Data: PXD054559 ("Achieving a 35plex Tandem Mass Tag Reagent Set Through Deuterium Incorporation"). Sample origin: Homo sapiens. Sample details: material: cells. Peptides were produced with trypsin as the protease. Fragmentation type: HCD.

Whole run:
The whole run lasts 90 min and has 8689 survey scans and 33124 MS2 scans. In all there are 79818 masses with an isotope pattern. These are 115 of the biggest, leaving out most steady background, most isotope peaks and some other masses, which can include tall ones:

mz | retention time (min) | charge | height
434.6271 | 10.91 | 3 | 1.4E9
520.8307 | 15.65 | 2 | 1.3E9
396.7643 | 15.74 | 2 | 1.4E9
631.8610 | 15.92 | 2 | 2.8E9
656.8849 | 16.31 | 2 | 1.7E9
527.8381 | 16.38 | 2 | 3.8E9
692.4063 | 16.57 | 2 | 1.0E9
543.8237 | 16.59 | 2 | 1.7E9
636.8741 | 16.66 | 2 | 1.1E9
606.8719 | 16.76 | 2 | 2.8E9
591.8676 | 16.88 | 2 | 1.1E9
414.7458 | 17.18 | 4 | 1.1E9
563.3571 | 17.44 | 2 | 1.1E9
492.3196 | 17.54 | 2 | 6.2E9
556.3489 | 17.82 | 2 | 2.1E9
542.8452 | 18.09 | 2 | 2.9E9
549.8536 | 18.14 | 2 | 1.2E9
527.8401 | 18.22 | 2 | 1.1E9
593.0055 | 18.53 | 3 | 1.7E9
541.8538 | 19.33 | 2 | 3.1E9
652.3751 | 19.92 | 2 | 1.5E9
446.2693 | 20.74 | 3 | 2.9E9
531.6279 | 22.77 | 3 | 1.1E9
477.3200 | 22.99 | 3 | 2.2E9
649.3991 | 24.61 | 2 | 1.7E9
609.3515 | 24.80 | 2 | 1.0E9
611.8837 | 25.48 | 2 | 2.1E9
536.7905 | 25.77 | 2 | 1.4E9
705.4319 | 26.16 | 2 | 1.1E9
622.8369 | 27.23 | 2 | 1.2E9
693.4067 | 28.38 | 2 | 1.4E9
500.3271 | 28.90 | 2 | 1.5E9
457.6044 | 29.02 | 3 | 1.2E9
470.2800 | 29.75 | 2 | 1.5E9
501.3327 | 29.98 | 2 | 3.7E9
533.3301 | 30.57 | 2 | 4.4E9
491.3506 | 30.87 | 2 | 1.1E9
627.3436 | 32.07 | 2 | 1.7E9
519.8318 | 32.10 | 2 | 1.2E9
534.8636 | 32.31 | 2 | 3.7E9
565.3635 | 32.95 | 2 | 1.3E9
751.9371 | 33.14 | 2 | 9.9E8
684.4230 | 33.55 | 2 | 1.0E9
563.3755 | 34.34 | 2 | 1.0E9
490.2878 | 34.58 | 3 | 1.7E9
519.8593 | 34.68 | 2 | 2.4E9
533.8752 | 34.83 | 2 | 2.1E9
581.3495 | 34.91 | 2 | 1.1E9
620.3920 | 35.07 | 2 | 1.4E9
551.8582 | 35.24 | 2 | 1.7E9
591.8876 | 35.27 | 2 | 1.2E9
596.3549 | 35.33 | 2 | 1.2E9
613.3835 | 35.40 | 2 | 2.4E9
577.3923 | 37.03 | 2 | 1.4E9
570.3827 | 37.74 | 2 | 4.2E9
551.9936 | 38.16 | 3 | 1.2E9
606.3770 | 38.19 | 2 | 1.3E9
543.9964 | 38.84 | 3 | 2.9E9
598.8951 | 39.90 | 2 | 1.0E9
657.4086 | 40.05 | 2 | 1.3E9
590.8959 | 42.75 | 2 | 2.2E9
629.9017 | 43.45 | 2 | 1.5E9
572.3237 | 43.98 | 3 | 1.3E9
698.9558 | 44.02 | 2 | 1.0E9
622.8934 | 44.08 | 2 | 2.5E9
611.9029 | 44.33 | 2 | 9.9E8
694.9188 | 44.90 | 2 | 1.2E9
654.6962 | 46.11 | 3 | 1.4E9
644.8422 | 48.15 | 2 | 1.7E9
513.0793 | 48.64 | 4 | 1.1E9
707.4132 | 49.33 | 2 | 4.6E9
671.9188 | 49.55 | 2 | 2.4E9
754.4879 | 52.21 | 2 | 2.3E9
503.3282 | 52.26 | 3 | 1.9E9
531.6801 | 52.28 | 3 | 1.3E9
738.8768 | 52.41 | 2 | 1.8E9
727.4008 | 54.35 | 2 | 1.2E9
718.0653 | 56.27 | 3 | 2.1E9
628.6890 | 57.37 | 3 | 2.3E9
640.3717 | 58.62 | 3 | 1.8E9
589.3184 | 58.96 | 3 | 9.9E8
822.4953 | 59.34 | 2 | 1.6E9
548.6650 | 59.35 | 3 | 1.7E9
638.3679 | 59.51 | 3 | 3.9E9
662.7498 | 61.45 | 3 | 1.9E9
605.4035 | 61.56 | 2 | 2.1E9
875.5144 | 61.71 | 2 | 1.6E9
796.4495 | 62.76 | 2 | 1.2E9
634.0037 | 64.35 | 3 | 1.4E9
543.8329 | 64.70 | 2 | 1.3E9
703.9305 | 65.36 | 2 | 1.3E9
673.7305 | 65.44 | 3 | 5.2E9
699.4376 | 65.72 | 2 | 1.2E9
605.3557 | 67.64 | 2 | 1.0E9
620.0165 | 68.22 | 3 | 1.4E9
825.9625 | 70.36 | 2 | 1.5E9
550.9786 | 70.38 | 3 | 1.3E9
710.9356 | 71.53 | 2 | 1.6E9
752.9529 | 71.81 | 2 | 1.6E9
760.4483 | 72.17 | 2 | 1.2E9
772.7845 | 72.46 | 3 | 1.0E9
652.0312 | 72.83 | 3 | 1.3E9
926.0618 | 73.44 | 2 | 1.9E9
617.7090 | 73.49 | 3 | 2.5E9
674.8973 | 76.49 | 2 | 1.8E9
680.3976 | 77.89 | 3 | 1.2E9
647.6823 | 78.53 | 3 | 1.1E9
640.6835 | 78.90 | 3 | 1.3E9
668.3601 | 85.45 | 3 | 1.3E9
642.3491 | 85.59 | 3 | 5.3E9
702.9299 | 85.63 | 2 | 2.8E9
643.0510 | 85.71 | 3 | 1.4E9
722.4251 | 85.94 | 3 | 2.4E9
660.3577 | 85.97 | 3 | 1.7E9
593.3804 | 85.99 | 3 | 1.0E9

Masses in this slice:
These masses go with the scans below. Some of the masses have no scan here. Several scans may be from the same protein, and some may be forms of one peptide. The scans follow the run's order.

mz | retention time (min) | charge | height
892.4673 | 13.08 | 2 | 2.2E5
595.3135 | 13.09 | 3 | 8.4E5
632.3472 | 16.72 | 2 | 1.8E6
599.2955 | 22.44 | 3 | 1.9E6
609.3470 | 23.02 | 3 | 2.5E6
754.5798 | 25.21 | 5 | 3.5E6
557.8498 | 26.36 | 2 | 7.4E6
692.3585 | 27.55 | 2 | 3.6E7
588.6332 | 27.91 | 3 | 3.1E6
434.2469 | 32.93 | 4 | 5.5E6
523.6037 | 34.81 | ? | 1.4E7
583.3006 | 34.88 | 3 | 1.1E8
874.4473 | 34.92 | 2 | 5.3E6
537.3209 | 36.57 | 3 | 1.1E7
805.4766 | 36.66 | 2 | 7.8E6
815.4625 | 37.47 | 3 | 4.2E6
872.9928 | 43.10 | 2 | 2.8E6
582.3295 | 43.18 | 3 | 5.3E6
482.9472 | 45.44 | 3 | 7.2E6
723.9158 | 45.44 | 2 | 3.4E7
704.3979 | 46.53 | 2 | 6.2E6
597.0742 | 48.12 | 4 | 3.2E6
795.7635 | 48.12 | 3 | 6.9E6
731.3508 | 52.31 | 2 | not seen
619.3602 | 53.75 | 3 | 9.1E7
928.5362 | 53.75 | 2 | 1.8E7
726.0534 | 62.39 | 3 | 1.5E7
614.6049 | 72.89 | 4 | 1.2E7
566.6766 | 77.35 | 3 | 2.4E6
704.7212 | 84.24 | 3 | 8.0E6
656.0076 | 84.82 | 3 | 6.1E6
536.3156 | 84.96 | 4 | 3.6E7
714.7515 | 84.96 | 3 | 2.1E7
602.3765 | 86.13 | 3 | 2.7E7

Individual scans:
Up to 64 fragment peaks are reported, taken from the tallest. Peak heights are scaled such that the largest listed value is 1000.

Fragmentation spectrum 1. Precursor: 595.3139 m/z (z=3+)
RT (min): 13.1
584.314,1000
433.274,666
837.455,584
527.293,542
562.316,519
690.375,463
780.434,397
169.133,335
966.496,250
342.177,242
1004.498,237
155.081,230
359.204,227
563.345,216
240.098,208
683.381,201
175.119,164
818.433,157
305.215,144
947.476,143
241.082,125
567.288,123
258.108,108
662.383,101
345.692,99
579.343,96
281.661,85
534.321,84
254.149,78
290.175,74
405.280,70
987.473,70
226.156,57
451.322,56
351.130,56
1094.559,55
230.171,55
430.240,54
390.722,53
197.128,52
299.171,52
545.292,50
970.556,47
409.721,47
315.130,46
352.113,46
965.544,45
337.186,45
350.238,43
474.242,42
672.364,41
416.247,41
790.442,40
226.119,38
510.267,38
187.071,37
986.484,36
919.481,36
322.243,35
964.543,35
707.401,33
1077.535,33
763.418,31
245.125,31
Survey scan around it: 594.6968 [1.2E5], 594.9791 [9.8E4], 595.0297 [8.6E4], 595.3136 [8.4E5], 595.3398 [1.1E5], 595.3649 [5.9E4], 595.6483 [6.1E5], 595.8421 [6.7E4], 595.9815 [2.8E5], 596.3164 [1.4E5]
Fragment assignments: {"y1": 175.119, "y3": 359.204, "y4": 430.240, "y5": 527.293, "y6": 584.314, "y7": 683.381, "y8": 780.434, "y8++": 390.722, "y9": 837.455, "y10": 966.496, "y11": 1094.559, "b1": 433.274, "b2": 562.316, "b3": 690.375, "b4": 818.433, "b5": 947.476, "b6": 1004.498, "y2-NH3": 245.125, "y3-NH3": 342.177, "y5-NH3": 510.267, "y6-NH3": 567.288, "y11-NH3": 1077.535, "b2-NH3": 545.292, "b3-H2O": 672.364, "b6-H2O": 986.484, "b6-NH3": 987.473, "a1": 405.280, "a2": 534.321, "a3": 662.383, "a4": 790.442, "a5": 919.481, "int(GP)": 155.081, "int(PV-CO)": 169.133, "int(EG)": 187.071, "int(PV)": 197.128, "int(GPA)": 226.119, "int(EQ-H2O)": 240.098, "int(GPV)": 254.149, "int(EQ)": 258.108, "int(QEG)": 315.130, "tag ion": 305.215}
First choice: [TMTpro]-QEQQEGPVGPAPSR 99%
Protein: ATP-dependent RNA helicase DDX54 (DDX54, Q8TDD1)

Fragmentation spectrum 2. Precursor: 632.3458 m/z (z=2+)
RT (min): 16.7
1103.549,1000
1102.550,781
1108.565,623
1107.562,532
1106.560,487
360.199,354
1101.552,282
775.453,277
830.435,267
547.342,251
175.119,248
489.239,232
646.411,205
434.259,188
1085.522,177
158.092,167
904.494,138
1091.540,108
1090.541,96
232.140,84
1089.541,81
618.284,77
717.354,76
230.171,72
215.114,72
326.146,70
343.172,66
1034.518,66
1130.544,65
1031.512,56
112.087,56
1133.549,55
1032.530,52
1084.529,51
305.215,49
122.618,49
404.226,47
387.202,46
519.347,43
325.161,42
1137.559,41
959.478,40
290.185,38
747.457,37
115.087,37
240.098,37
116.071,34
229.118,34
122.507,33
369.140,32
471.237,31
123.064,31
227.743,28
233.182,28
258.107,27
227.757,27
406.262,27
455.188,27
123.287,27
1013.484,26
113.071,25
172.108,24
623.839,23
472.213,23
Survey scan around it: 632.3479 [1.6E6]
Fragment assignments: {"y1": 175.119, "y2": 232.140, "y3": 360.199, "y4": 489.239, "y5": 618.284, "y6": 717.354, "y7": 830.435, "b1": 434.259, "b2": 547.342, "b3": 646.411, "b4": 775.453, "b5": 904.494, "y1-NH3": 158.092, "y2-NH3": 215.114, "y3-NH3": 343.172, "y4-NH3": 472.213, "a1": 406.262, "a2": 519.347, "a4": 747.457, "parent-NH3++": 623.839, "immonium R-NH3": 112.087, "tag ion": 305.215}
First choice: [TMTpro]-ELVEEQGR 99%
Protein: DALR anticodon-binding domain-containing protein 3 (DALRD3, Q5D0E6)

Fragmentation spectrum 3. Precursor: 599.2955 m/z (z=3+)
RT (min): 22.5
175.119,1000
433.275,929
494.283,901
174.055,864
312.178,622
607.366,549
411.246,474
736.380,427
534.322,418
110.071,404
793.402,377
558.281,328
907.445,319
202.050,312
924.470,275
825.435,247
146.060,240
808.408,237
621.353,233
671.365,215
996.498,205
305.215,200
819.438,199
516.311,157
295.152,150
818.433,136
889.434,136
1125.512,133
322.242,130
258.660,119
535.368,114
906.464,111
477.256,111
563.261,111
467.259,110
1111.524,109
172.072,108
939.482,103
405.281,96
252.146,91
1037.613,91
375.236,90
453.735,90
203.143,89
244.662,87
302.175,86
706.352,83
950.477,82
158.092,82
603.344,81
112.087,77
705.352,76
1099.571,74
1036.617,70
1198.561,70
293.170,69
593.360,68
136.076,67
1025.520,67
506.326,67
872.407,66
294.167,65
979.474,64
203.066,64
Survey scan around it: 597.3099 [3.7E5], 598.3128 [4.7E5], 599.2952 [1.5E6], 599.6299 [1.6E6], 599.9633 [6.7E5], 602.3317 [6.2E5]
Fragment assignments: {"y1": 175.119, "y2": 312.178, "y3": 411.246, "y4": 558.281, "y5": 671.365, "y6": 889.434, "b1": 433.275, "b2": 534.322, "b3": 621.353, "b4": 736.380, "b5": 793.402, "b6": 907.445, "b7": 1125.512, "y1-NH3": 158.092, "y2-H2O": 294.167, "y2-NH3": 295.152, "y4-CH4SO": 494.283, "y5-CH4SO": 607.366, "y6-CH4SO": 825.435, "y6-NH3": 872.407, "y7-CH4SO": 939.482, "y8-CH4SO": 996.498, "y9-CH4SO": 1111.524, "y10-CH4SO": 1198.561, "b2-H2O": 516.311, "b3-H2O": 603.344, "a1": 405.281, "a2": 506.326, "a3": 593.360, "int(GN)": 172.072, "int(SD)": 203.066, "immonium H": 110.071, "immonium R-NH3": 112.087, "tag ion": 305.215}
First choice: [TMTpro]-QTSDGNW[Dioxidation]LM[Oxidation]VHR 90%
Protein: Copine-3 (CPNE3, O75131)

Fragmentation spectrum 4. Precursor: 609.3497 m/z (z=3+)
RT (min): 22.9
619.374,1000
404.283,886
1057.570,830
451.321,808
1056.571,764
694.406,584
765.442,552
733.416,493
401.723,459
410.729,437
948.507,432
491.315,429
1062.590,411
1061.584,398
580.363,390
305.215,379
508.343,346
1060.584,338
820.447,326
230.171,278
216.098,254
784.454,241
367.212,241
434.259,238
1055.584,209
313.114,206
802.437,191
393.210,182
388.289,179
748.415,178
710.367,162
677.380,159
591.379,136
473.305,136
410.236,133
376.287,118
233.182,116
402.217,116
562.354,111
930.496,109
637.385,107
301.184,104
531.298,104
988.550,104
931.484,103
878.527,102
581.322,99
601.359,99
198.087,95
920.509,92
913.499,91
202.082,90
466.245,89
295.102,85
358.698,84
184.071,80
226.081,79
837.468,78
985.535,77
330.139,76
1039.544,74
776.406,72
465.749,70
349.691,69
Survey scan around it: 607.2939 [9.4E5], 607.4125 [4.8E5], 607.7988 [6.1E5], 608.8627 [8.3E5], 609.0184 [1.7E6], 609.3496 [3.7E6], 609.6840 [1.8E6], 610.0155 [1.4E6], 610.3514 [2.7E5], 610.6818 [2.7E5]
Fragment assignments: {"y1": 451.321, "y2": 580.363, "y3": 694.406, "y4": 765.442, "y5": 878.527, "b1": 404.283, "b2": 491.315, "b3": 619.374, "b4": 733.416, "b5": 820.447, "b6": 948.507, "b7": 1061.584, "y2-H2O": 562.354, "y3-NH3": 677.380, "y4-NH3": 748.415, "b2-H2O": 473.305, "b3-H2O": 601.359, "b5-H2O": 802.437, "b6-H2O": 930.496, "b6-NH3": 931.484, "a1": 376.287, "a3": 591.379, "a6": 920.509, "int(NS-H2O)": 184.071, "int(SQ-H2O)": 198.087, "int(NS)": 202.082, "int(SQ)": 216.098, "int(SQN)": 330.139, "tag ion": 305.215, "b7 isotope": 1062.590}
First choice: [TMTpro]-VSQNSQLANEK[TMTpro] 99%
Protein: Rho-associated protein kinase 1 (ROCK1, Q13464)

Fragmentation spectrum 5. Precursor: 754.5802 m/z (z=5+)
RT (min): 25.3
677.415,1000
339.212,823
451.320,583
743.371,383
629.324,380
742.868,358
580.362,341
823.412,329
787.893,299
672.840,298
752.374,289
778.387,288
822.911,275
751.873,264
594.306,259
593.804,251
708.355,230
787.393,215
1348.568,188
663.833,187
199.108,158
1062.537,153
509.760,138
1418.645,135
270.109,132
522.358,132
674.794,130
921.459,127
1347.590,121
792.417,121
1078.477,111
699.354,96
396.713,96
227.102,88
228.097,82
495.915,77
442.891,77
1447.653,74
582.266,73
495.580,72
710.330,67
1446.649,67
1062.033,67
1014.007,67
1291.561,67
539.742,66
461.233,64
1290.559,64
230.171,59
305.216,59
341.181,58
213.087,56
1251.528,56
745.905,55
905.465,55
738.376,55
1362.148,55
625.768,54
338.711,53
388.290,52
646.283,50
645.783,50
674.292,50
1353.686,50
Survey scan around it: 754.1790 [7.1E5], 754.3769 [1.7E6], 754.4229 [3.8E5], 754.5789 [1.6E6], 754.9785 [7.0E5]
Fragment assignments: {"y1": 451.320, "y2": 580.362, "y3": 677.415, "y3++": 339.212, "y16++": 1062.033, "b4": 792.417, "b4++": 396.713, "b5": 921.459, "b5++": 461.233, "b6++": 509.760, "b8++": 593.804, "b9++": 629.324, "b10++": 672.840, "b11++": 708.355, "b12++": 751.873, "b13++": 787.393, "b14++": 822.911, "b10-H2O++": 663.833, "b11-H2O++": 699.354, "b12-H2O++": 742.868, "b13-H2O++": 778.387, "int(EP-CO)": 199.108, "int(PD)": 213.087, "int(EP)": 227.102, "int(PDG)": 270.109, "tag ion": 305.216, "b8++ isotope": 594.306, "b12-H2O++ isotope": 743.371, "b12++ isotope": 752.374, "b13++ isotope": 787.893, "b14++ isotope": 823.412, "y16++ isotope": 1062.537}
First choice: [TMTpro]-RSEDEPPAASASAAPPPQRDEEEPDGVPEK[TMTpro] via the M+2 peak 80%; [TMTpro]-RSEDEPPAASASAAPPPQ[Deamidated]RDEEEPDGVPEK[TMTpro] via the M+1 peak 10%
Protein: PRKC apoptosis WT1 regulator protein (PAWR, Q96IZ0)

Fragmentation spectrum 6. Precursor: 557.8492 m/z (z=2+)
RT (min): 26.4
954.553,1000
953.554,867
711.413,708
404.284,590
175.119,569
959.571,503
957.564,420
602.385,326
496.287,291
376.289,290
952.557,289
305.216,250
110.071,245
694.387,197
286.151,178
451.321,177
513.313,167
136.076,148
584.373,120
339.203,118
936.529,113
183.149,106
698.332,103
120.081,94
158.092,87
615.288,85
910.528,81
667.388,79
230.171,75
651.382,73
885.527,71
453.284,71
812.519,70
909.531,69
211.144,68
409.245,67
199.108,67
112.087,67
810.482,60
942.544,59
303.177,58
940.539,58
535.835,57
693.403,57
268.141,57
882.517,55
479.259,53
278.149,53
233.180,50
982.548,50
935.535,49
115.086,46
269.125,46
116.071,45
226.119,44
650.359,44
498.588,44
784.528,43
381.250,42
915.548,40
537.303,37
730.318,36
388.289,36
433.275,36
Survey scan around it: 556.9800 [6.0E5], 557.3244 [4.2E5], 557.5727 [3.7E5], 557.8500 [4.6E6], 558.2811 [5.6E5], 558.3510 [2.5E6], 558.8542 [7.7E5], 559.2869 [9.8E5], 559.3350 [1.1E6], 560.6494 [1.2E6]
Fragment assignments: {"y1": 175.119, "y2": 303.177, "y4": 513.313, "y6": 711.413, "b1": 404.284, "b3": 602.385, "b5": 812.519, "y1-NH3": 158.092, "y2-NH3": 286.151, "y4-NH3": 496.287, "y6-H2O": 693.403, "y6-NH3": 694.387, "b3-H2O": 584.373, "a1": 376.289, "a5": 784.528, "int(PIQ)": 339.203, "int(PTPI)": 409.245, "int(PTPIQ)": 537.303, "immonium R-NH3": 112.087, "tag ion": 305.216}
First choice: [TMTpro]-VPTPIQR 85%
Protein: ATP-dependent RNA helicase DDX54 (DDX54, Q8TDD1)

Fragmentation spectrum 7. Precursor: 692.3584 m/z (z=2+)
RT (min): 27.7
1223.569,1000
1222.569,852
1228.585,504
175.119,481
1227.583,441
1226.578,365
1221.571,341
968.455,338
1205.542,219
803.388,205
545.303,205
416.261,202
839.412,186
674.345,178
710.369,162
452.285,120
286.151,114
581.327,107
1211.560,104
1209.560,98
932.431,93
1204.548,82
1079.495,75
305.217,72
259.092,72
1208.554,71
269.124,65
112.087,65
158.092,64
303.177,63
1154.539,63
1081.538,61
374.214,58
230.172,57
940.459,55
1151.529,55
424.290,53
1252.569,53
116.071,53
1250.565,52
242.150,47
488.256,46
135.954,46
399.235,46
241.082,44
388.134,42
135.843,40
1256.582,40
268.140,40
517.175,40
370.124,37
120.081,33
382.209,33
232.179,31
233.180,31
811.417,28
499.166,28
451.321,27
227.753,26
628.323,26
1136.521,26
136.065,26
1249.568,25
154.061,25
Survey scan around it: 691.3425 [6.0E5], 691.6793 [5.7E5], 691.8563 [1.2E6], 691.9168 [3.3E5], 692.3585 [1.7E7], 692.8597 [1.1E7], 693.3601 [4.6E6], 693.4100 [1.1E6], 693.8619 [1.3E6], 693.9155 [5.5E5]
Fragment assignments: {"y1": 175.119, "y2": 303.177, "y3": 416.261, "y4": 545.303, "y5": 674.345, "y6": 803.388, "y7": 932.431, "b1": 452.285, "b2": 581.327, "b3": 710.369, "b4": 839.412, "b5": 968.455, "b6": 1081.538, "y1-NH3": 158.092, "y2-NH3": 286.151, "y3-NH3": 399.235, "a1": 424.290, "a4": 811.417, "a5": 940.459, "int(EEE-H2O)": 370.124, "int(EEE)": 388.134, "int(EEEE)": 517.175, "immonium R-NH3": 112.087, "immonium F": 120.081, "tag ion": 305.217}
First choice: [TMTpro]-FEEEELQR 99%
Protein: ATP-dependent RNA helicase DDX54 (DDX54, Q8TDD1)

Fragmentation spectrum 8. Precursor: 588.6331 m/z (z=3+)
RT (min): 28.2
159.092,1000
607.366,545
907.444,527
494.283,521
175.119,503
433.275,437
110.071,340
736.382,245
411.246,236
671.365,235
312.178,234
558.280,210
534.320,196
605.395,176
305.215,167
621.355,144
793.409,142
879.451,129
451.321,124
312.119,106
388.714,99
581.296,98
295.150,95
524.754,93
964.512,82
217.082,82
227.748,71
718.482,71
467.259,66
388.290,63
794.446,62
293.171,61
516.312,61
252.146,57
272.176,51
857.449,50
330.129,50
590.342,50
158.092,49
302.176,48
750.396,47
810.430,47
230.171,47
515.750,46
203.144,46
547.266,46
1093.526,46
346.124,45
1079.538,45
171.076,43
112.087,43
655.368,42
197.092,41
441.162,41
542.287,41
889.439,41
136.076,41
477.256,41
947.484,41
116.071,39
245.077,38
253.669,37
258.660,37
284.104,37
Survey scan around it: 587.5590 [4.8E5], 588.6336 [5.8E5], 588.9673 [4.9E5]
Compared with scan 3, this peptide measures about 31.99 Da lighter. Recurring here: that scan's b4, b5, b6, y1, y2, y3, y4 and y5. Shifted by that mass: scan 3's b7 to 1093.526, y6 to 857.449.
Fragment assignments: {"y1": 175.119, "y2": 312.178, "y3": 411.246, "y4": 558.280, "y5": 671.365, "y6": 857.449, "b1": 433.275, "b2": 534.320, "b3": 621.355, "b4": 736.382, "b5": 793.409, "b6": 907.444, "b7": 1093.526, "y1-NH3": 158.092, "y2-NH3": 295.150, "y4-CH4SO": 494.283, "y5-CH4SO": 607.366, "y8-CH4SO": 964.512, "y9-CH4SO": 1079.538, "b2-H2O": 516.312, "b6-H2O": 889.439, "a6": 879.451, "immonium H": 110.071, "immonium R-NH3": 112.087, "immonium W": 159.092, "tag ion": 305.215}
First choice: [TMTpro]-QTSDGNWLM[Oxidation]VHR 99%
Protein: Copine-3 (CPNE3, O75131)

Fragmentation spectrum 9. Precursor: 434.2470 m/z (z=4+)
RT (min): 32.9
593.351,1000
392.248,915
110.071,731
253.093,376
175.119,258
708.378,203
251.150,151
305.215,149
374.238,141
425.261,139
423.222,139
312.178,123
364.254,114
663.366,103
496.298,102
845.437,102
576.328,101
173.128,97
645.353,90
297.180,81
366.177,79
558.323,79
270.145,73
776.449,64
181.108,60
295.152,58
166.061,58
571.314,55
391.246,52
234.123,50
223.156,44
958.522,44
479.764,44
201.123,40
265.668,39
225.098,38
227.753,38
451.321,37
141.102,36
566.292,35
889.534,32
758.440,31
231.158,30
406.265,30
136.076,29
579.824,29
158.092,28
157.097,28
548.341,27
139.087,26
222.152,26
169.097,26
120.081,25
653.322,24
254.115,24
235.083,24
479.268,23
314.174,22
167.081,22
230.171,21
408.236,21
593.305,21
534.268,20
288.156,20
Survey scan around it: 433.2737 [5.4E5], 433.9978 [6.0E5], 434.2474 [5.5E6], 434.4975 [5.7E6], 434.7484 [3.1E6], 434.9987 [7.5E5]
Fragment assignments: {"y1": 175.119, "y2": 312.178, "y3": 425.261, "y4": 496.298, "y5": 593.351, "y5++": 297.180, "y6": 708.378, "y7": 845.437, "y7++": 423.222, "y8": 958.522, "y8++": 479.764, "y10++": 579.824, "b1": 392.248, "b3": 576.328, "b4": 663.366, "b5": 776.449, "b6": 889.534, "b8++": 571.314, "y1-NH3": 158.092, "y2-NH3": 295.152, "y3-NH3": 408.236, "y4-NH3": 479.268, "b3-H2O": 558.323, "b4-H2O": 645.353, "b5-H2O": 758.440, "a1": 364.254, "a3": 548.341, "int(PA-CO)": 141.102, "int(PA)": 169.097, "int(SL-CO)": 173.128, "int(SL)": 201.123, "int(LH-CO)": 223.156, "int(HD-CO)": 225.098, "int(LH)": 251.150, "int(HD)": 253.093, "int(SSL-H2O)": 270.145, "int(SSL)": 288.156, "int(LHD)": 366.177, "immonium H": 110.071, "tag ion": 305.215}
First choice: [TMTpro]-SPSSLLHDPALHR 99%
Protein: DNA polymerase epsilon catalytic subunit A (POLE, Q07864)

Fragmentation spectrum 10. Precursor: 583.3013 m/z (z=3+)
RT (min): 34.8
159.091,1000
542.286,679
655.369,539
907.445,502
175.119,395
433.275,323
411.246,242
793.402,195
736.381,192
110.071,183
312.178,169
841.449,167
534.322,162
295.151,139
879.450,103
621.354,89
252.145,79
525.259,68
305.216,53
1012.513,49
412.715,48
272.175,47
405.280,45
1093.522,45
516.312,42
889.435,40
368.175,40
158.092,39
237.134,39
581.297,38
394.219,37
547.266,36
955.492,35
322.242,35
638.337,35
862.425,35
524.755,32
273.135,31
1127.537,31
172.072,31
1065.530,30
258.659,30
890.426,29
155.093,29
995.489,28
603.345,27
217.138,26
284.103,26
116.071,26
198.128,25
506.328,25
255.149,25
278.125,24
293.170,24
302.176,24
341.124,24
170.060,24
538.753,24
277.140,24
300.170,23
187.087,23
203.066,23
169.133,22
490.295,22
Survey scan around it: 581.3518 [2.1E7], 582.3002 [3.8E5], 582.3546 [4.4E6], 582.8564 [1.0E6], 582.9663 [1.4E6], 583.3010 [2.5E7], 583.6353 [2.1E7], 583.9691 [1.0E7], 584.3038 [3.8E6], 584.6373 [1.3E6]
Against scan 8, this peptide measures about 16.00 Da lighter. Shared peaks include scan 8's b3, b4, b5, b6, b7, y1, y2 and y3. Moved by the same mass: that scan's y4 to 542.286, y5 to 655.369, y6 to 841.449.
Fragment assignments: {"y1": 175.119, "y2": 312.178, "y3": 411.246, "y4": 542.286, "y5": 655.369, "y6": 841.449, "y7": 955.492, "y8": 1012.513, "y9": 1127.537, "b1": 433.275, "b2": 534.322, "b3": 621.354, "b4": 736.381, "b5": 793.402, "b6": 907.445, "b7": 1093.522, "y1-NH3": 158.092, "y2-NH3": 295.151, "y3-NH3": 394.219, "y4-NH3": 525.259, "y6-NH3++": 412.715, "y8-NH3": 995.489, "b2-H2O": 516.312, "b3-H2O": 603.345, "b6-H2O": 889.435, "a1": 405.280, "a2": 506.328, "a6": 879.450, "a7": 1065.530, "int(GN)": 172.072, "int(SD)": 203.066, "int(VH)": 237.134, "int(WL-CO)": 272.175, "int(WL)": 300.170, "int(MVH)": 368.175, "immonium H": 110.071, "immonium W": 159.091, "tag ion": 305.216}
First choice: [TMTpro]-QTSDGNWLMVHR 99%
Protein: Copine-3 (CPNE3, O75131)

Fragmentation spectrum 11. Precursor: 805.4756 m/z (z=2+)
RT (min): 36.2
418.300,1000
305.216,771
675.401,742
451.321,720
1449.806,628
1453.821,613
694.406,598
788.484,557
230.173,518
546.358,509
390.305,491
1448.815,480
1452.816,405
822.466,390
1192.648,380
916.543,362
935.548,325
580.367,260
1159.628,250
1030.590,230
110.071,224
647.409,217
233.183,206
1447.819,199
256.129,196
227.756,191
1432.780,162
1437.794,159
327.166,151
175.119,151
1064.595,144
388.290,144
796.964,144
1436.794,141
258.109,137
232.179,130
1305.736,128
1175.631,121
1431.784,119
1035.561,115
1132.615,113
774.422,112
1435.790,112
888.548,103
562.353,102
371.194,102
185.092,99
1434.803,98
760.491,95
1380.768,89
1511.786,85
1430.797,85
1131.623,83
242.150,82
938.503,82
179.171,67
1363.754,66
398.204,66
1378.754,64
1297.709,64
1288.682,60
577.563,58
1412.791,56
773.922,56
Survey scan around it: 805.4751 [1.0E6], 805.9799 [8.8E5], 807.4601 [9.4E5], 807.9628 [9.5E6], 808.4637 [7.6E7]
Fragment assignments: {"y1": 451.321, "y2": 580.367, "y3": 694.406, "y4": 822.466, "y5": 935.548, "y6": 1064.595, "y7": 1192.648, "b1": 418.300, "b2": 546.358, "b3": 675.401, "b4": 788.484, "b5": 916.543, "b6": 1030.590, "b7": 1159.628, "y2-H2O": 562.353, "y7-NH3": 1175.631, "a1": 390.305, "a3": 647.409, "a4": 760.491, "a5": 888.548, "parent-NH3++": 796.964, "int(LQ)": 242.150, "int(QE)": 258.109, "int(QEL)": 371.194, "tag ion": 305.216}
First choice: [TMTpro]-IQELQNEK[TMTpro] 99%
Protein: Rho-associated protein kinase 1 (ROCK1, Q13464)

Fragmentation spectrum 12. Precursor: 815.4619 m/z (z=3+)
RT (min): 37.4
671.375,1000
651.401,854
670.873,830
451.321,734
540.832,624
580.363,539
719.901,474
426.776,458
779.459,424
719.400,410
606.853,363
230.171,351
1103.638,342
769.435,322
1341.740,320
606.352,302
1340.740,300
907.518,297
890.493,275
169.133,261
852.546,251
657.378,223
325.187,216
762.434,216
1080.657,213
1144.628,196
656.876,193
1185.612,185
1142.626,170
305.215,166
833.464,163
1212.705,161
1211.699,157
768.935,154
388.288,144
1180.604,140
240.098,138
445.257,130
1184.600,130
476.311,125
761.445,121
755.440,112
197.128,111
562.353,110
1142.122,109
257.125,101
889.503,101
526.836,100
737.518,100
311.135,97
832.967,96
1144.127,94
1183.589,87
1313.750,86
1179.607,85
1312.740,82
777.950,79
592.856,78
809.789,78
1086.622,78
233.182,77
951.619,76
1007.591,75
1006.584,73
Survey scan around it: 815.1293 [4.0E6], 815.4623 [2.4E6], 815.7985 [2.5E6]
Fragment assignments: {"y1": 451.321, "y2": 580.363, "y3": 651.401, "y4": 779.459, "y5": 907.518, "y6": 1006.584, "y7": 1103.638, "b1": 737.518, "b2": 852.546, "b2++": 426.776, "b3": 951.619, "b3++": 476.311, "b4": 1080.657, "b4++": 540.832, "b5": 1211.699, "b5++": 606.352, "b6": 1340.740, "b6++": 670.873, "b7++": 719.400, "b8++": 768.935, "b9++": 832.967, "y2-H2O": 562.353, "y4-H2O": 761.445, "y4-NH3": 762.434, "y5-H2O": 889.503, "y5-NH3": 890.493, "y5-H2O++": 445.257, "y7-NH3": 1086.622, "a6": 1312.740, "int(PV-CO)": 169.133, "int(PV)": 197.128, "int(QQ)": 257.125, "int(PVQ)": 325.187, "tag ion": 305.215, "b5++ isotope": 606.853, "b6++ isotope": 671.375, "b7++ isotope": 719.901, "b8++ isotope": 769.435, "b9++ isotope": 833.464, "y6 isotope": 1007.591, "b5 isotope": 1212.705, "a6 isotope": 1313.750, "b6 isotope": 1341.740}
First choice: [TMTpro]-K[TMTpro]DVEMEPVQQAEK[TMTpro] via the M+1 peak 99%
Protein: Rho-associated protein kinase 1 (ROCK1, Q13464)

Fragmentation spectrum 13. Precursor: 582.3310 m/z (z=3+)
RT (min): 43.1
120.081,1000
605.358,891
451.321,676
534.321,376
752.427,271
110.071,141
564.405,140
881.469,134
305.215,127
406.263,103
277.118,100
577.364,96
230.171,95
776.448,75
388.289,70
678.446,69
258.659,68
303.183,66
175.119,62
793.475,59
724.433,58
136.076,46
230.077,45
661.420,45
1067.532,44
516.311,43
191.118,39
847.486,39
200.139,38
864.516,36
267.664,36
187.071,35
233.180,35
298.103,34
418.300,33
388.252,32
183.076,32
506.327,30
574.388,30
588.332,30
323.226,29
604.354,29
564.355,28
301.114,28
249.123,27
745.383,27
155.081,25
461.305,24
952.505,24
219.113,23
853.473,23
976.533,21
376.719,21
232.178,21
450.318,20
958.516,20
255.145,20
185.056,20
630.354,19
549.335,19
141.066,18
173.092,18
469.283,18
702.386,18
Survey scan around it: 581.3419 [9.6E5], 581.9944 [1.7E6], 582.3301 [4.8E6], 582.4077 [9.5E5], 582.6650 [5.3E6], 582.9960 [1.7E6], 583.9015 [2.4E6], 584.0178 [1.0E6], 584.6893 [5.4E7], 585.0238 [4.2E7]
Fragment assignments: {"y1": 451.321, "y2": 564.405, "y3": 678.446, "y4": 793.475, "y5": 864.516, "b1": 406.263, "b2": 534.321, "b3": 605.358, "b4": 752.427, "b5": 881.469, "b6": 952.505, "b7": 1067.532, "y3-NH3": 661.420, "y4-NH3": 776.448, "y5-NH3": 847.486, "y6-NH3": 976.533, "b2-H2O": 516.311, "b3-NH3": 588.332, "a2": 506.327, "a3": 577.364, "a4": 724.433, "a5": 853.473, "int(AD)": 187.071, "int(AF-CO)": 191.118, "int(AF)": 219.113, "int(DN)": 230.077, "int(FE-CO)": 249.123, "int(FE)": 277.118, "int(ADN)": 301.114, "immonium F": 120.081, "tag ion": 305.215}
First choice: [TMTpro]-TQAFEADNLK[TMTpro] 99%
Protein: Rho-associated protein kinase 1 (ROCK1, Q13464)

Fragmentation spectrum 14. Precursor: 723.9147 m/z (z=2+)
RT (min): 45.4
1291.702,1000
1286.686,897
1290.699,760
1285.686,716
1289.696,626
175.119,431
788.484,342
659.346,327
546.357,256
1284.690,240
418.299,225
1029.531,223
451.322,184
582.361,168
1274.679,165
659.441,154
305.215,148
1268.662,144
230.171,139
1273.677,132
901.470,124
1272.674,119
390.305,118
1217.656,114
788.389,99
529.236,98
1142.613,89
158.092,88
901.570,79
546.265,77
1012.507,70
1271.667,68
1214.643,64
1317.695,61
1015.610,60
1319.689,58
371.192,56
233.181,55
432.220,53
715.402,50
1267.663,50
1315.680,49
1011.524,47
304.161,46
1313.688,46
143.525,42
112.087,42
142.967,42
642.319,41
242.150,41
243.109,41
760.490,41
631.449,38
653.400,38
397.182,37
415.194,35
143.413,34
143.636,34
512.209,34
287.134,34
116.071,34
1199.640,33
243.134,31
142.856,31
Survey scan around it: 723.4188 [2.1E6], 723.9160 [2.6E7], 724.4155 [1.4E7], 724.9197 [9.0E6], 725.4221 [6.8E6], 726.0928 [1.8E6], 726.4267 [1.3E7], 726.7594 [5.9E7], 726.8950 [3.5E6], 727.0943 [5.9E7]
Fragment assignments: {"y1": 175.119, "y2": 304.161, "y3": 432.220, "y4": 546.265, "y5": 659.346, "y6": 788.389, "y7": 901.470, "y8": 1029.531, "b1": 418.299, "b2": 546.357, "b3": 659.441, "b4": 788.484, "b5": 901.570, "b6": 1015.610, "y1-NH3": 158.092, "y2-NH3": 287.134, "y3-NH3": 415.194, "y4-NH3": 529.236, "y5-NH3": 642.319, "y8-H2O": 1011.524, "y8-NH3": 1012.507, "a1": 390.305, "a3": 631.449, "a4": 760.490, "parent-NH3++": 715.402, "int(QLE)": 371.192, "immonium R-NH3": 112.087, "tag ion": 305.215}
First choice: [TMTpro]-LQLELNQER 99%
Protein: Rho-associated protein kinase 1 (ROCK1, Q13464)

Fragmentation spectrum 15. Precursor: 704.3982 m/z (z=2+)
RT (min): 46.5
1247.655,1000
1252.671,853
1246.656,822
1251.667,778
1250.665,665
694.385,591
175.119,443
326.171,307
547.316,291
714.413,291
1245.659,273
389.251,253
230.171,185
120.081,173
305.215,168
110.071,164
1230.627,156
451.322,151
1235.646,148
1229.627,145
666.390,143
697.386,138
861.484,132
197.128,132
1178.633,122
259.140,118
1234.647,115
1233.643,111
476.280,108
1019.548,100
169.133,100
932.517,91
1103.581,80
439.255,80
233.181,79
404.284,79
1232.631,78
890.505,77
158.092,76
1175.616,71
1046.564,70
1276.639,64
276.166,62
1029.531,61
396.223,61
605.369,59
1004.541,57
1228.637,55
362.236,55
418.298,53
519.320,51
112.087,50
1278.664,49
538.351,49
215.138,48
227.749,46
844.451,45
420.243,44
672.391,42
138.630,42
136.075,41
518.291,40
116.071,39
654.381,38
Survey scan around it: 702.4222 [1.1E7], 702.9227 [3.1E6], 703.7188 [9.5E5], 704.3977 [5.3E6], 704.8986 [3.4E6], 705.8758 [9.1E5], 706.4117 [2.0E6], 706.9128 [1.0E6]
Fragment assignments: {"y1": 175.119, "y2": 276.166, "y3": 389.251, "y4": 518.291, "y6": 714.413, "y7": 861.484, "y8": 932.517, "y9": 1046.564, "b1": 362.236, "b2": 476.280, "b3": 547.316, "b4": 694.385, "b6": 890.505, "b7": 1019.548, "y1-NH3": 158.092, "y2-NH3": 259.140, "y6-NH3": 697.386, "y7-NH3": 844.451, "y9-NH3": 1029.531, "a3": 519.320, "a4": 666.390, "int(PVE)": 326.171, "int(PVEI)": 439.255, "immonium R-NH3": 112.087, "immonium F": 120.081, "tag ion": 305.215}
First choice: [TMTpro]-GNAFPVEITR 99%
Protein: DNA polymerase epsilon catalytic subunit A (POLE, Q07864)

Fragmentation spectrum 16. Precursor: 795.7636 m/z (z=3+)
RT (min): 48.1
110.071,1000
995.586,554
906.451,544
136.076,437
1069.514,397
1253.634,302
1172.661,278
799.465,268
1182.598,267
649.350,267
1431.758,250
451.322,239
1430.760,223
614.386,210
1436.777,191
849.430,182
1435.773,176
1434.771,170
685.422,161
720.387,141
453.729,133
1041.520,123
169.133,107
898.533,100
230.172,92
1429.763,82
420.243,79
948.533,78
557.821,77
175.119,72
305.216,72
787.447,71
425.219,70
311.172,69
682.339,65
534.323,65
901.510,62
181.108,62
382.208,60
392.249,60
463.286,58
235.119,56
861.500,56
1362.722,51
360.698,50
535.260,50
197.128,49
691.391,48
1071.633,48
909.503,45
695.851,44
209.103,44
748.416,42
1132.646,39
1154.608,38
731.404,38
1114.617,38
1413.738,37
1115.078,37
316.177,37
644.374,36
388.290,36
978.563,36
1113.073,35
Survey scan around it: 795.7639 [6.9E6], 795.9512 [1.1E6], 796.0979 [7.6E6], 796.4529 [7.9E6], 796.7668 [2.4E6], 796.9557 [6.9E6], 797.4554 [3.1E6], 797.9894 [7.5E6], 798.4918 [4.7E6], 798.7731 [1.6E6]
Fragment assignments: {"y1": 451.322, "y2": 614.386, "y3": 685.422, "y4": 799.465, "y5": 898.533, "y6": 995.586, "y7": 1132.646, "b1": 392.249, "b2": 463.286, "b3": 534.323, "b4": 649.350, "b5": 720.387, "b6": 849.430, "b7": 906.451, "b8": 1069.514, "b9": 1182.598, "b10": 1253.634, "b11++": 695.851, "y6-NH3": 978.563, "a8": 1041.520, "a9": 1154.608, "int(PV-CO)": 169.133, "int(AH-CO)": 181.108, "int(PV)": 197.128, "int(AH)": 209.103, "int(HP)": 235.119, "int(PVN)": 311.172, "int(PVNA)": 382.208, "immonium H": 110.071, "immonium Y": 136.076, "tag ion": 305.216}
First choice: [TMTpro]-SAADAEGYLAHPVNAYK[TMTpro] 99%
Protein: Prolyl 4-hydroxylase subunit alpha-2 (P4HA2, O15460)

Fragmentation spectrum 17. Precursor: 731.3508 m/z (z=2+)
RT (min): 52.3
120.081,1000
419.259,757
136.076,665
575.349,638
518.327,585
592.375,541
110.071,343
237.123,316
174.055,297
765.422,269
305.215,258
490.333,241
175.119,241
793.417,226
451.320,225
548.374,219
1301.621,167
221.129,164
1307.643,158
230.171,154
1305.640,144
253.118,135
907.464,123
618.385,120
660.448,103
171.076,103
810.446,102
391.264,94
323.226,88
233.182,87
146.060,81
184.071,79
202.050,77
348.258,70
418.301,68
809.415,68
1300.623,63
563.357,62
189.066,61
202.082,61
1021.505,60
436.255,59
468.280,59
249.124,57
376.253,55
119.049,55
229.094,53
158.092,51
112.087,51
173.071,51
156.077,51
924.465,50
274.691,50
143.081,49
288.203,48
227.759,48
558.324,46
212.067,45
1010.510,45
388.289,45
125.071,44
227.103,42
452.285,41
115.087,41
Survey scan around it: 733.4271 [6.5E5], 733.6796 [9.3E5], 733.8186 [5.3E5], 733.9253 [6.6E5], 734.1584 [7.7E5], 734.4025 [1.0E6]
Fragment assignments: nothing assigned
First choice: unknown

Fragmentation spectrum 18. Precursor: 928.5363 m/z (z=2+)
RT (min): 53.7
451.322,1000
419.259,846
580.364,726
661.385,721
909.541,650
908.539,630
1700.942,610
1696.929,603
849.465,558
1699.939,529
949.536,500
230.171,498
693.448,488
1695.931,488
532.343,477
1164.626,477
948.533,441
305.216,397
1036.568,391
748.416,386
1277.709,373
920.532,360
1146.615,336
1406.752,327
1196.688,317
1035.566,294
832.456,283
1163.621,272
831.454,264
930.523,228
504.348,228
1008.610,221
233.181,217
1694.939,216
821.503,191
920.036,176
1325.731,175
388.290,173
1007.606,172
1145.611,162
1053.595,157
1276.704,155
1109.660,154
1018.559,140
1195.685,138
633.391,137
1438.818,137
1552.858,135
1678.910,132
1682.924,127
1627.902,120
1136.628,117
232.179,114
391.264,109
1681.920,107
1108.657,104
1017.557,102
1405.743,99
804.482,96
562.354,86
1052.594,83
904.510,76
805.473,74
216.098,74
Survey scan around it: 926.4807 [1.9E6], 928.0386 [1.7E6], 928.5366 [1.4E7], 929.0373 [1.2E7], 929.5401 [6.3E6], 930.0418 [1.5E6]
Fragment assignments: {"y1": 451.322, "y2": 580.364, "y3": 693.448, "y4": 821.503, "y5": 908.539, "y6": 1007.606, "y7": 1108.657, "y8": 1195.685, "b1": 419.259, "b2": 532.343, "b3": 661.385, "b4": 748.416, "b5": 849.465, "b6": 948.533, "b7": 1035.566, "b8": 1163.621, "b9": 1276.704, "b10": 1405.743, "y2-H2O": 562.354, "y4-NH3": 804.482, "b5-H2O": 831.454, "b6-H2O": 930.523, "b7-H2O": 1017.557, "b8-H2O": 1145.611, "a1": 391.264, "a2": 504.348, "a3": 633.391, "a6": 920.532, "int(SQ)": 216.098, "tag ion": 305.216, "b5-H2O isotope": 832.456, "y5 isotope": 909.541, "b6 isotope": 949.536}
First choice: [TMTpro]-NLESTVSQIEK[TMTpro] 99%
Protein: Rho-associated protein kinase 1 (ROCK1, Q13464)

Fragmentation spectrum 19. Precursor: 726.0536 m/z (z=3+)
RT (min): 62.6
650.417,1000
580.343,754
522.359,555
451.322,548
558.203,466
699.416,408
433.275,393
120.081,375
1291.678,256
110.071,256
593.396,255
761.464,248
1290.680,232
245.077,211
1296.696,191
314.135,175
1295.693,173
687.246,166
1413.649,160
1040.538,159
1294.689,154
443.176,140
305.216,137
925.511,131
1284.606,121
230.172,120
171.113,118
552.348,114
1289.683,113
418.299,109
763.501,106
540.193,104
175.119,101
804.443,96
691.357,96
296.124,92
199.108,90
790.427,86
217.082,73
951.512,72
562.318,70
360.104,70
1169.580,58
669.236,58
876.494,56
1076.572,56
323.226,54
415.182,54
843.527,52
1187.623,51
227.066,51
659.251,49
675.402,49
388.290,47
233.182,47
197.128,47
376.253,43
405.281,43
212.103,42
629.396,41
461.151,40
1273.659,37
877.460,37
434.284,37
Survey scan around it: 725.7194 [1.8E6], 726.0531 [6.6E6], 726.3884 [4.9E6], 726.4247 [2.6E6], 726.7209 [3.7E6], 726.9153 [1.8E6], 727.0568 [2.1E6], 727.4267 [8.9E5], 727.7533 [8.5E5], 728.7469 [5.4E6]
Fragment assignments: {"y1": 451.322, "y2": 522.359, "y3": 593.396, "y4": 650.417, "y5": 763.501, "b1": 433.275, "b2": 580.343, "b5": 925.511, "b6": 1040.538, "b7": 1169.580, "b8": 1284.606, "b9": 1413.649, "a1": 405.281, "a2": 552.348, "a3": 699.416, "int(IG)": 171.113, "int(PT)": 199.108, "int(TD)": 217.082, "int(DE-H2O)": 227.066, "int(DE)": 245.077, "int(PTD-H2O)": 296.124, "int(PTD)": 314.135, "int(DED)": 360.104, "int(DEIG)": 415.182, "int(PTDE)": 443.176, "int(TDED)": 461.151, "int(PTDED)": 558.203, "int(PTDEDE)": 687.246, "immonium F": 120.081, "tag ion": 305.216}
First choice: [TMTpro]-QFFPTDEDEIGAAK[TMTpro] 99%
Protein: Prolyl 4-hydroxylase subunit alpha-2 (P4HA2, O15460)

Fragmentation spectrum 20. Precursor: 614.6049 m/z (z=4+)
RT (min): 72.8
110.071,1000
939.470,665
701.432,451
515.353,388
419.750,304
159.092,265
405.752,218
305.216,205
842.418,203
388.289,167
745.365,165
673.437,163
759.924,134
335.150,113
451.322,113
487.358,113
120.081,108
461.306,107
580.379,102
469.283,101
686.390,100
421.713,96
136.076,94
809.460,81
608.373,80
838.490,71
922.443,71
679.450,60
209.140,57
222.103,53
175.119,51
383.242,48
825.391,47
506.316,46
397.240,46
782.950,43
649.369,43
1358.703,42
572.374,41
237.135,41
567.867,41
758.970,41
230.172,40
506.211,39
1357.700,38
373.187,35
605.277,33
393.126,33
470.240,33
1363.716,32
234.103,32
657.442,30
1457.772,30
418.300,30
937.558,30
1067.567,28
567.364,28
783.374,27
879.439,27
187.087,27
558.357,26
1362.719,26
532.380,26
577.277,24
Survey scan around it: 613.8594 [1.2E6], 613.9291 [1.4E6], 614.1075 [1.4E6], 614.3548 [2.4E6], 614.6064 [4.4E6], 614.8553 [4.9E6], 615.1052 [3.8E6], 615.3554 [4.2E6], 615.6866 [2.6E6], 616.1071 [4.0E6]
Fragment assignments: {"y1": 175.119, "y2": 335.150, "y4": 577.277, "y6": 745.365, "y6++": 373.187, "y7": 842.418, "y7++": 421.713, "y8": 939.470, "y8++": 470.240, "y9++": 686.390, "y10++": 759.924, "y11++": 809.460, "b2": 515.353, "b3": 701.432, "b4": 838.490, "b4++": 419.750, "b5": 937.558, "b5++": 469.283, "b7++": 758.970, "b7+++": 506.316, "y7-NH3": 825.391, "y8-NH3": 922.443, "a2": 487.358, "a3": 673.437, "int(HV-CO)": 209.140, "int(HV)": 237.135, "int(FK[TMTpro])": 580.379, "int(VFK[TMTpro])": 679.450, "immonium H": 110.071, "immonium F": 120.081, "immonium W": 159.092, "tag ion": 305.216}
First choice: [TMTpro]-PLWHVFK[TMTpro]PPPALEC[Carbamidomethyl]R 99%
Protein: Rho-associated protein kinase 1 (ROCK1, Q13464)

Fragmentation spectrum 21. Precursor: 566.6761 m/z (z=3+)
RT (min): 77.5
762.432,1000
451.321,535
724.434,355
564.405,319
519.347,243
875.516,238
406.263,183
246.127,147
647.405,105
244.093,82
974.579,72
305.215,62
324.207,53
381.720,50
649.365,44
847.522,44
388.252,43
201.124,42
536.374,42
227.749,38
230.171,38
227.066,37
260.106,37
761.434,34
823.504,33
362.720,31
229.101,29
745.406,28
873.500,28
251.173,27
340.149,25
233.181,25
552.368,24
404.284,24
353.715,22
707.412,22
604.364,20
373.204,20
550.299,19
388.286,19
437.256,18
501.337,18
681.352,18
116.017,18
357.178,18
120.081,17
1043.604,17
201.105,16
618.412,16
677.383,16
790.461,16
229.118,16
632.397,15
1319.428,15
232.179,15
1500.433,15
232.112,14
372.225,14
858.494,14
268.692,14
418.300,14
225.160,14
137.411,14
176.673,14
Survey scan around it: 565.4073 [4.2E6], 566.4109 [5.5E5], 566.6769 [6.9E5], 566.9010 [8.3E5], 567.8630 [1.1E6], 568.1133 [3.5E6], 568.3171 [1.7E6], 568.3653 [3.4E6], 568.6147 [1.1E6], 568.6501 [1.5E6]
Fragment assignments: {"y1": 451.321, "y2": 564.405, "y3": 724.434, "y3++": 362.720, "y4": 823.504, "b1": 406.263, "b2": 519.347, "b3": 647.405, "b4": 762.432, "b5": 875.516, "b6": 974.579, "y3-NH3": 707.412, "b2-H2O": 501.337, "b4-NH3": 745.406, "b5-NH3": 858.494, "a5": 847.522, "int(DL-CO)": 201.124, "int(DL)": 229.118, "int(VC[Carbamidomethyl]-CO)": 232.112, "int(QD)": 244.093, "int(VC[Carbamidomethyl])": 260.106, "int(LQD)": 357.178, "tag ion": 305.215}
First choice: [TMTpro]-TLQDLVC[Carbamidomethyl]LK[TMTpro] 99%
Protein: DNA polymerase epsilon catalytic subunit A (POLE, Q07864)

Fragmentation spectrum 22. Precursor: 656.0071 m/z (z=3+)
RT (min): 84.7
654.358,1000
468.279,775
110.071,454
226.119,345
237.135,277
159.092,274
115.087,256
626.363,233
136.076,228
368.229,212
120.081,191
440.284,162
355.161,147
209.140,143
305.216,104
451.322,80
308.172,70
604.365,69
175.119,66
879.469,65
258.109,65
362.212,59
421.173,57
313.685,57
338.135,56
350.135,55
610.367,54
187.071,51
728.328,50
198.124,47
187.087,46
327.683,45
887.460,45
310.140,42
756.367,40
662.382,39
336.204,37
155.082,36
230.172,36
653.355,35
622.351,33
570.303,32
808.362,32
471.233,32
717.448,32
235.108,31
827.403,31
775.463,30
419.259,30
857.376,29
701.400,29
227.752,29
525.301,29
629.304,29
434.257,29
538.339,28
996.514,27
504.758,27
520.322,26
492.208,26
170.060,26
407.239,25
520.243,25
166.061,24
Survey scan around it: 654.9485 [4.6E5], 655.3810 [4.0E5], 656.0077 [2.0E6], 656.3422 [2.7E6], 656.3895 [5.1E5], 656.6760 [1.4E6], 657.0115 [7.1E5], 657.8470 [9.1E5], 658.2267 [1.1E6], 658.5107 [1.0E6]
Fragment assignments: {"y3": 368.229, "y5": 538.339, "y6": 701.400, "y8": 887.460, "b1": 468.279, "b2": 654.358, "b4": 879.469, "a1": 440.284, "a2": 626.363, "int(GE)": 187.071, "int(PQ-CO)": 198.124, "int(VH-CO)": 209.140, "int(PQ)": 226.119, "int(YA)": 235.108, "int(VH)": 237.135, "int(QE)": 258.109, "int(AVH)": 308.172, "int(VHV)": 336.204, "int(GEY)": 350.135, "int(PQE)": 355.161, "int(AVHV)": 407.239, "int(AGEY)": 421.173, "int(YAVH)": 471.233, "immonium H": 110.071, "immonium Y": 136.076, "immonium W": 159.092, "tag ion": 305.216}
First choice: [TMTpro]-YWPQEAGEYAVHVL 99%
Protein: Filamin-A (FLNA, P21333)

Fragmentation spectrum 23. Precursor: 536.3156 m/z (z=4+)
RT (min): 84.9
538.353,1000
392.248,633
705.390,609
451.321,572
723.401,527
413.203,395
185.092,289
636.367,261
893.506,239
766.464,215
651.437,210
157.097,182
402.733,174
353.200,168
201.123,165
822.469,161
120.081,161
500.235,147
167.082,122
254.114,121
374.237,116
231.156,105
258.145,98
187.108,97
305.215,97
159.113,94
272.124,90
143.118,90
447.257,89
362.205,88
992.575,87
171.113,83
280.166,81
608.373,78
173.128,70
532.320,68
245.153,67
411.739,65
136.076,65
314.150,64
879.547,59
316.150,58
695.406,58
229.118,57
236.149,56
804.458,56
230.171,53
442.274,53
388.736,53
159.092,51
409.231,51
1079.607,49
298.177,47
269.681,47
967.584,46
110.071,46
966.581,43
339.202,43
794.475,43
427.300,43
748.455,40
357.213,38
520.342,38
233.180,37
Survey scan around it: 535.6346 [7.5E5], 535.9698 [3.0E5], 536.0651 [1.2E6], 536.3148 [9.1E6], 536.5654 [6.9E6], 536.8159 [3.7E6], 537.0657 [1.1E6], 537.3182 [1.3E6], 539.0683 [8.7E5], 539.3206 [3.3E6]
Fragment assignments: {"y1": 451.321, "y2": 538.353, "y2++": 269.681, "y3": 651.437, "y4": 766.464, "y5": 879.547, "y6": 966.581, "y7++": 532.320, "b1": 392.248, "b3": 636.367, "b4": 723.401, "b5": 822.469, "b6": 893.506, "b7": 992.575, "b8": 1079.607, "y2-H2O": 520.342, "y4-H2O": 748.455, "b4-H2O": 705.390, "b5-H2O": 804.458, "a3": 608.373, "a4": 695.406, "a5": 794.475, "int(VA-CO)": 143.118, "int(SP-CO)": 157.097, "int(SV-CO)": 159.113, "int(SP-H2O)": 167.082, "int(VA)": 171.113, "int(SL-CO)": 173.128, "int(SP)": 185.092, "int(SV)": 187.108, "int(SL)": 201.123, "int(LD)": 229.118, "int(SPS-H2O)": 254.114, "int(SVA)": 258.145, "int(SPS)": 272.124, "int(PSL-H2O)": 280.166, "int(PSL)": 298.177, "int(SLD)": 316.150, "int(SVAV)": 357.213, "int(PSLD)": 413.203, "immonium F": 120.081, "tag ion": 305.215, "y6 isotope": 967.584}
First choice: [TMTpro]-SPFSVAVSPSLDLSK[TMTpro] 99%
Protein: Filamin-A (FLNA, P21333)

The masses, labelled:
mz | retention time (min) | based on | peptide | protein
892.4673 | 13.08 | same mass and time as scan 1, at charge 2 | [TMTpro]-QEQQEGPVGPAPSR | DDX54
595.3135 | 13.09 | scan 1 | [TMTpro]-QEQQEGPVGPAPSR | DDX54
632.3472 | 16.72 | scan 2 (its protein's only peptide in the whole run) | [TMTpro]-ELVEEQGR | DALRD3 (rests on one peptide)
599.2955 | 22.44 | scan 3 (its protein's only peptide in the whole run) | [TMTpro]-QTSDGNW[Dioxidation]LM[Oxidation]VHR | CPNE3 (rests on one peptide)
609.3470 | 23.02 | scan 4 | [TMTpro]-VSQNSQLANEK[TMTpro] | ROCK1
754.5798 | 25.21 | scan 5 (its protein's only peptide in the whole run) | [TMTpro]-RSEDEPPAASASAAPPPQRDEEEPDGVPEK[TMTpro] via the M+2 peak (uncertain) | PAWR (rests on one peptide)
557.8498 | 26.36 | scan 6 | [TMTpro]-VPTPIQR | DDX54
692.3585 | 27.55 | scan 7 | [TMTpro]-FEEEELQR | DDX54
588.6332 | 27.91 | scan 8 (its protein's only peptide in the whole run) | [TMTpro]-QTSDGNWLM[Oxidation]VHR | CPNE3 (rests on one peptide)
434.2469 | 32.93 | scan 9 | [TMTpro]-SPSSLLHDPALHR | POLE
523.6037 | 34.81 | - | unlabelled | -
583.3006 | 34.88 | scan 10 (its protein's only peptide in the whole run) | [TMTpro]-QTSDGNWLMVHR | CPNE3 (rests on one peptide)
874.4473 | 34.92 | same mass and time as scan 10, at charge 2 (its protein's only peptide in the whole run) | [TMTpro]-QTSDGNWLMVHR | CPNE3 (rests on one peptide)
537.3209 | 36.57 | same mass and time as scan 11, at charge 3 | [TMTpro]-IQELQNEK[TMTpro] | ROCK1
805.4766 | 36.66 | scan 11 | [TMTpro]-IQELQNEK[TMTpro] | ROCK1
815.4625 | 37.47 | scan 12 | [TMTpro]-K[TMTpro]DVEMEPVQQAEK[TMTpro] via the M+1 peak | ROCK1
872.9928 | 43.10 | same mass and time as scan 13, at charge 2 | [TMTpro]-TQAFEADNLK[TMTpro] | ROCK1
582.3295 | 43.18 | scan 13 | [TMTpro]-TQAFEADNLK[TMTpro] | ROCK1
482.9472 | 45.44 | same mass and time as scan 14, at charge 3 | [TMTpro]-LQLELNQER | ROCK1
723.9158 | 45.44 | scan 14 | [TMTpro]-LQLELNQER | ROCK1
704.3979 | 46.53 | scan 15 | [TMTpro]-GNAFPVEITR | POLE
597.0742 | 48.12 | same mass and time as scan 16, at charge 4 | [TMTpro]-SAADAEGYLAHPVNAYK[TMTpro] | P4HA2
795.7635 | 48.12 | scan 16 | [TMTpro]-SAADAEGYLAHPVNAYK[TMTpro] | P4HA2
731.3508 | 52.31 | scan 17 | unlabelled | -
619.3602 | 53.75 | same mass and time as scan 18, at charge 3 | [TMTpro]-NLESTVSQIEK[TMTpro] | ROCK1
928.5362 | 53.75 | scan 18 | [TMTpro]-NLESTVSQIEK[TMTpro] | ROCK1
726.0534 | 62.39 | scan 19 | [TMTpro]-QFFPTDEDEIGAAK[TMTpro] | P4HA2
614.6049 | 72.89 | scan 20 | [TMTpro]-PLWHVFK[TMTpro]PPPALEC[Carbamidomethyl]R | ROCK1
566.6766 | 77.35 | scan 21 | [TMTpro]-TLQDLVC[Carbamidomethyl]LK[TMTpro] | POLE
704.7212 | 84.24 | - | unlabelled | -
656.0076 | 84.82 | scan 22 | [TMTpro]-YWPQEAGEYAVHVL | FLNA
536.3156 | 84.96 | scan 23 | [TMTpro]-SPFSVAVSPSLDLSK[TMTpro] | FLNA
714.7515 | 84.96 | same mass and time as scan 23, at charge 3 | [TMTpro]-SPFSVAVSPSLDLSK[TMTpro] | FLNA
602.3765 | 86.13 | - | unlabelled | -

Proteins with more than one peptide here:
- Scans 1, 6 and 7: 3 peptides of ATP-dependent RNA helicase DDX54 (DDX54, Q8TDD1). These scans cover residues 118-124, 552-559 and 612-625 of its 881 residues.
- Scans 4, 11, 12, 13, 14, 18 and 20: 7 peptides of Rho-associated protein kinase 1 (ROCK1, Q13464). These scans cover residues 476-486, 529-539, 792-801, 878-885, 1037-1045, 1208-1220 and 1248-1262 of its 1354 residues.
- Scans 9, 15 and 21: 3 peptides of DNA polymerase epsilon catalytic subunit A (POLE, Q07864). These scans cover residues 250-259, 1827-1839 and 2215-2223 of its 2286 residues.
- Scans 16 and 19: 2 peptides of Prolyl 4-hydroxylase subunit alpha-2 (P4HA2, O15460). These scans cover residues 72-88 and 121-134 of its 535 residues.
- Scans 22 and 23: 2 peptides of Filamin-A (FLNA, P21333). These scans cover residues 635-648 and 959-973 of its 2647 residues.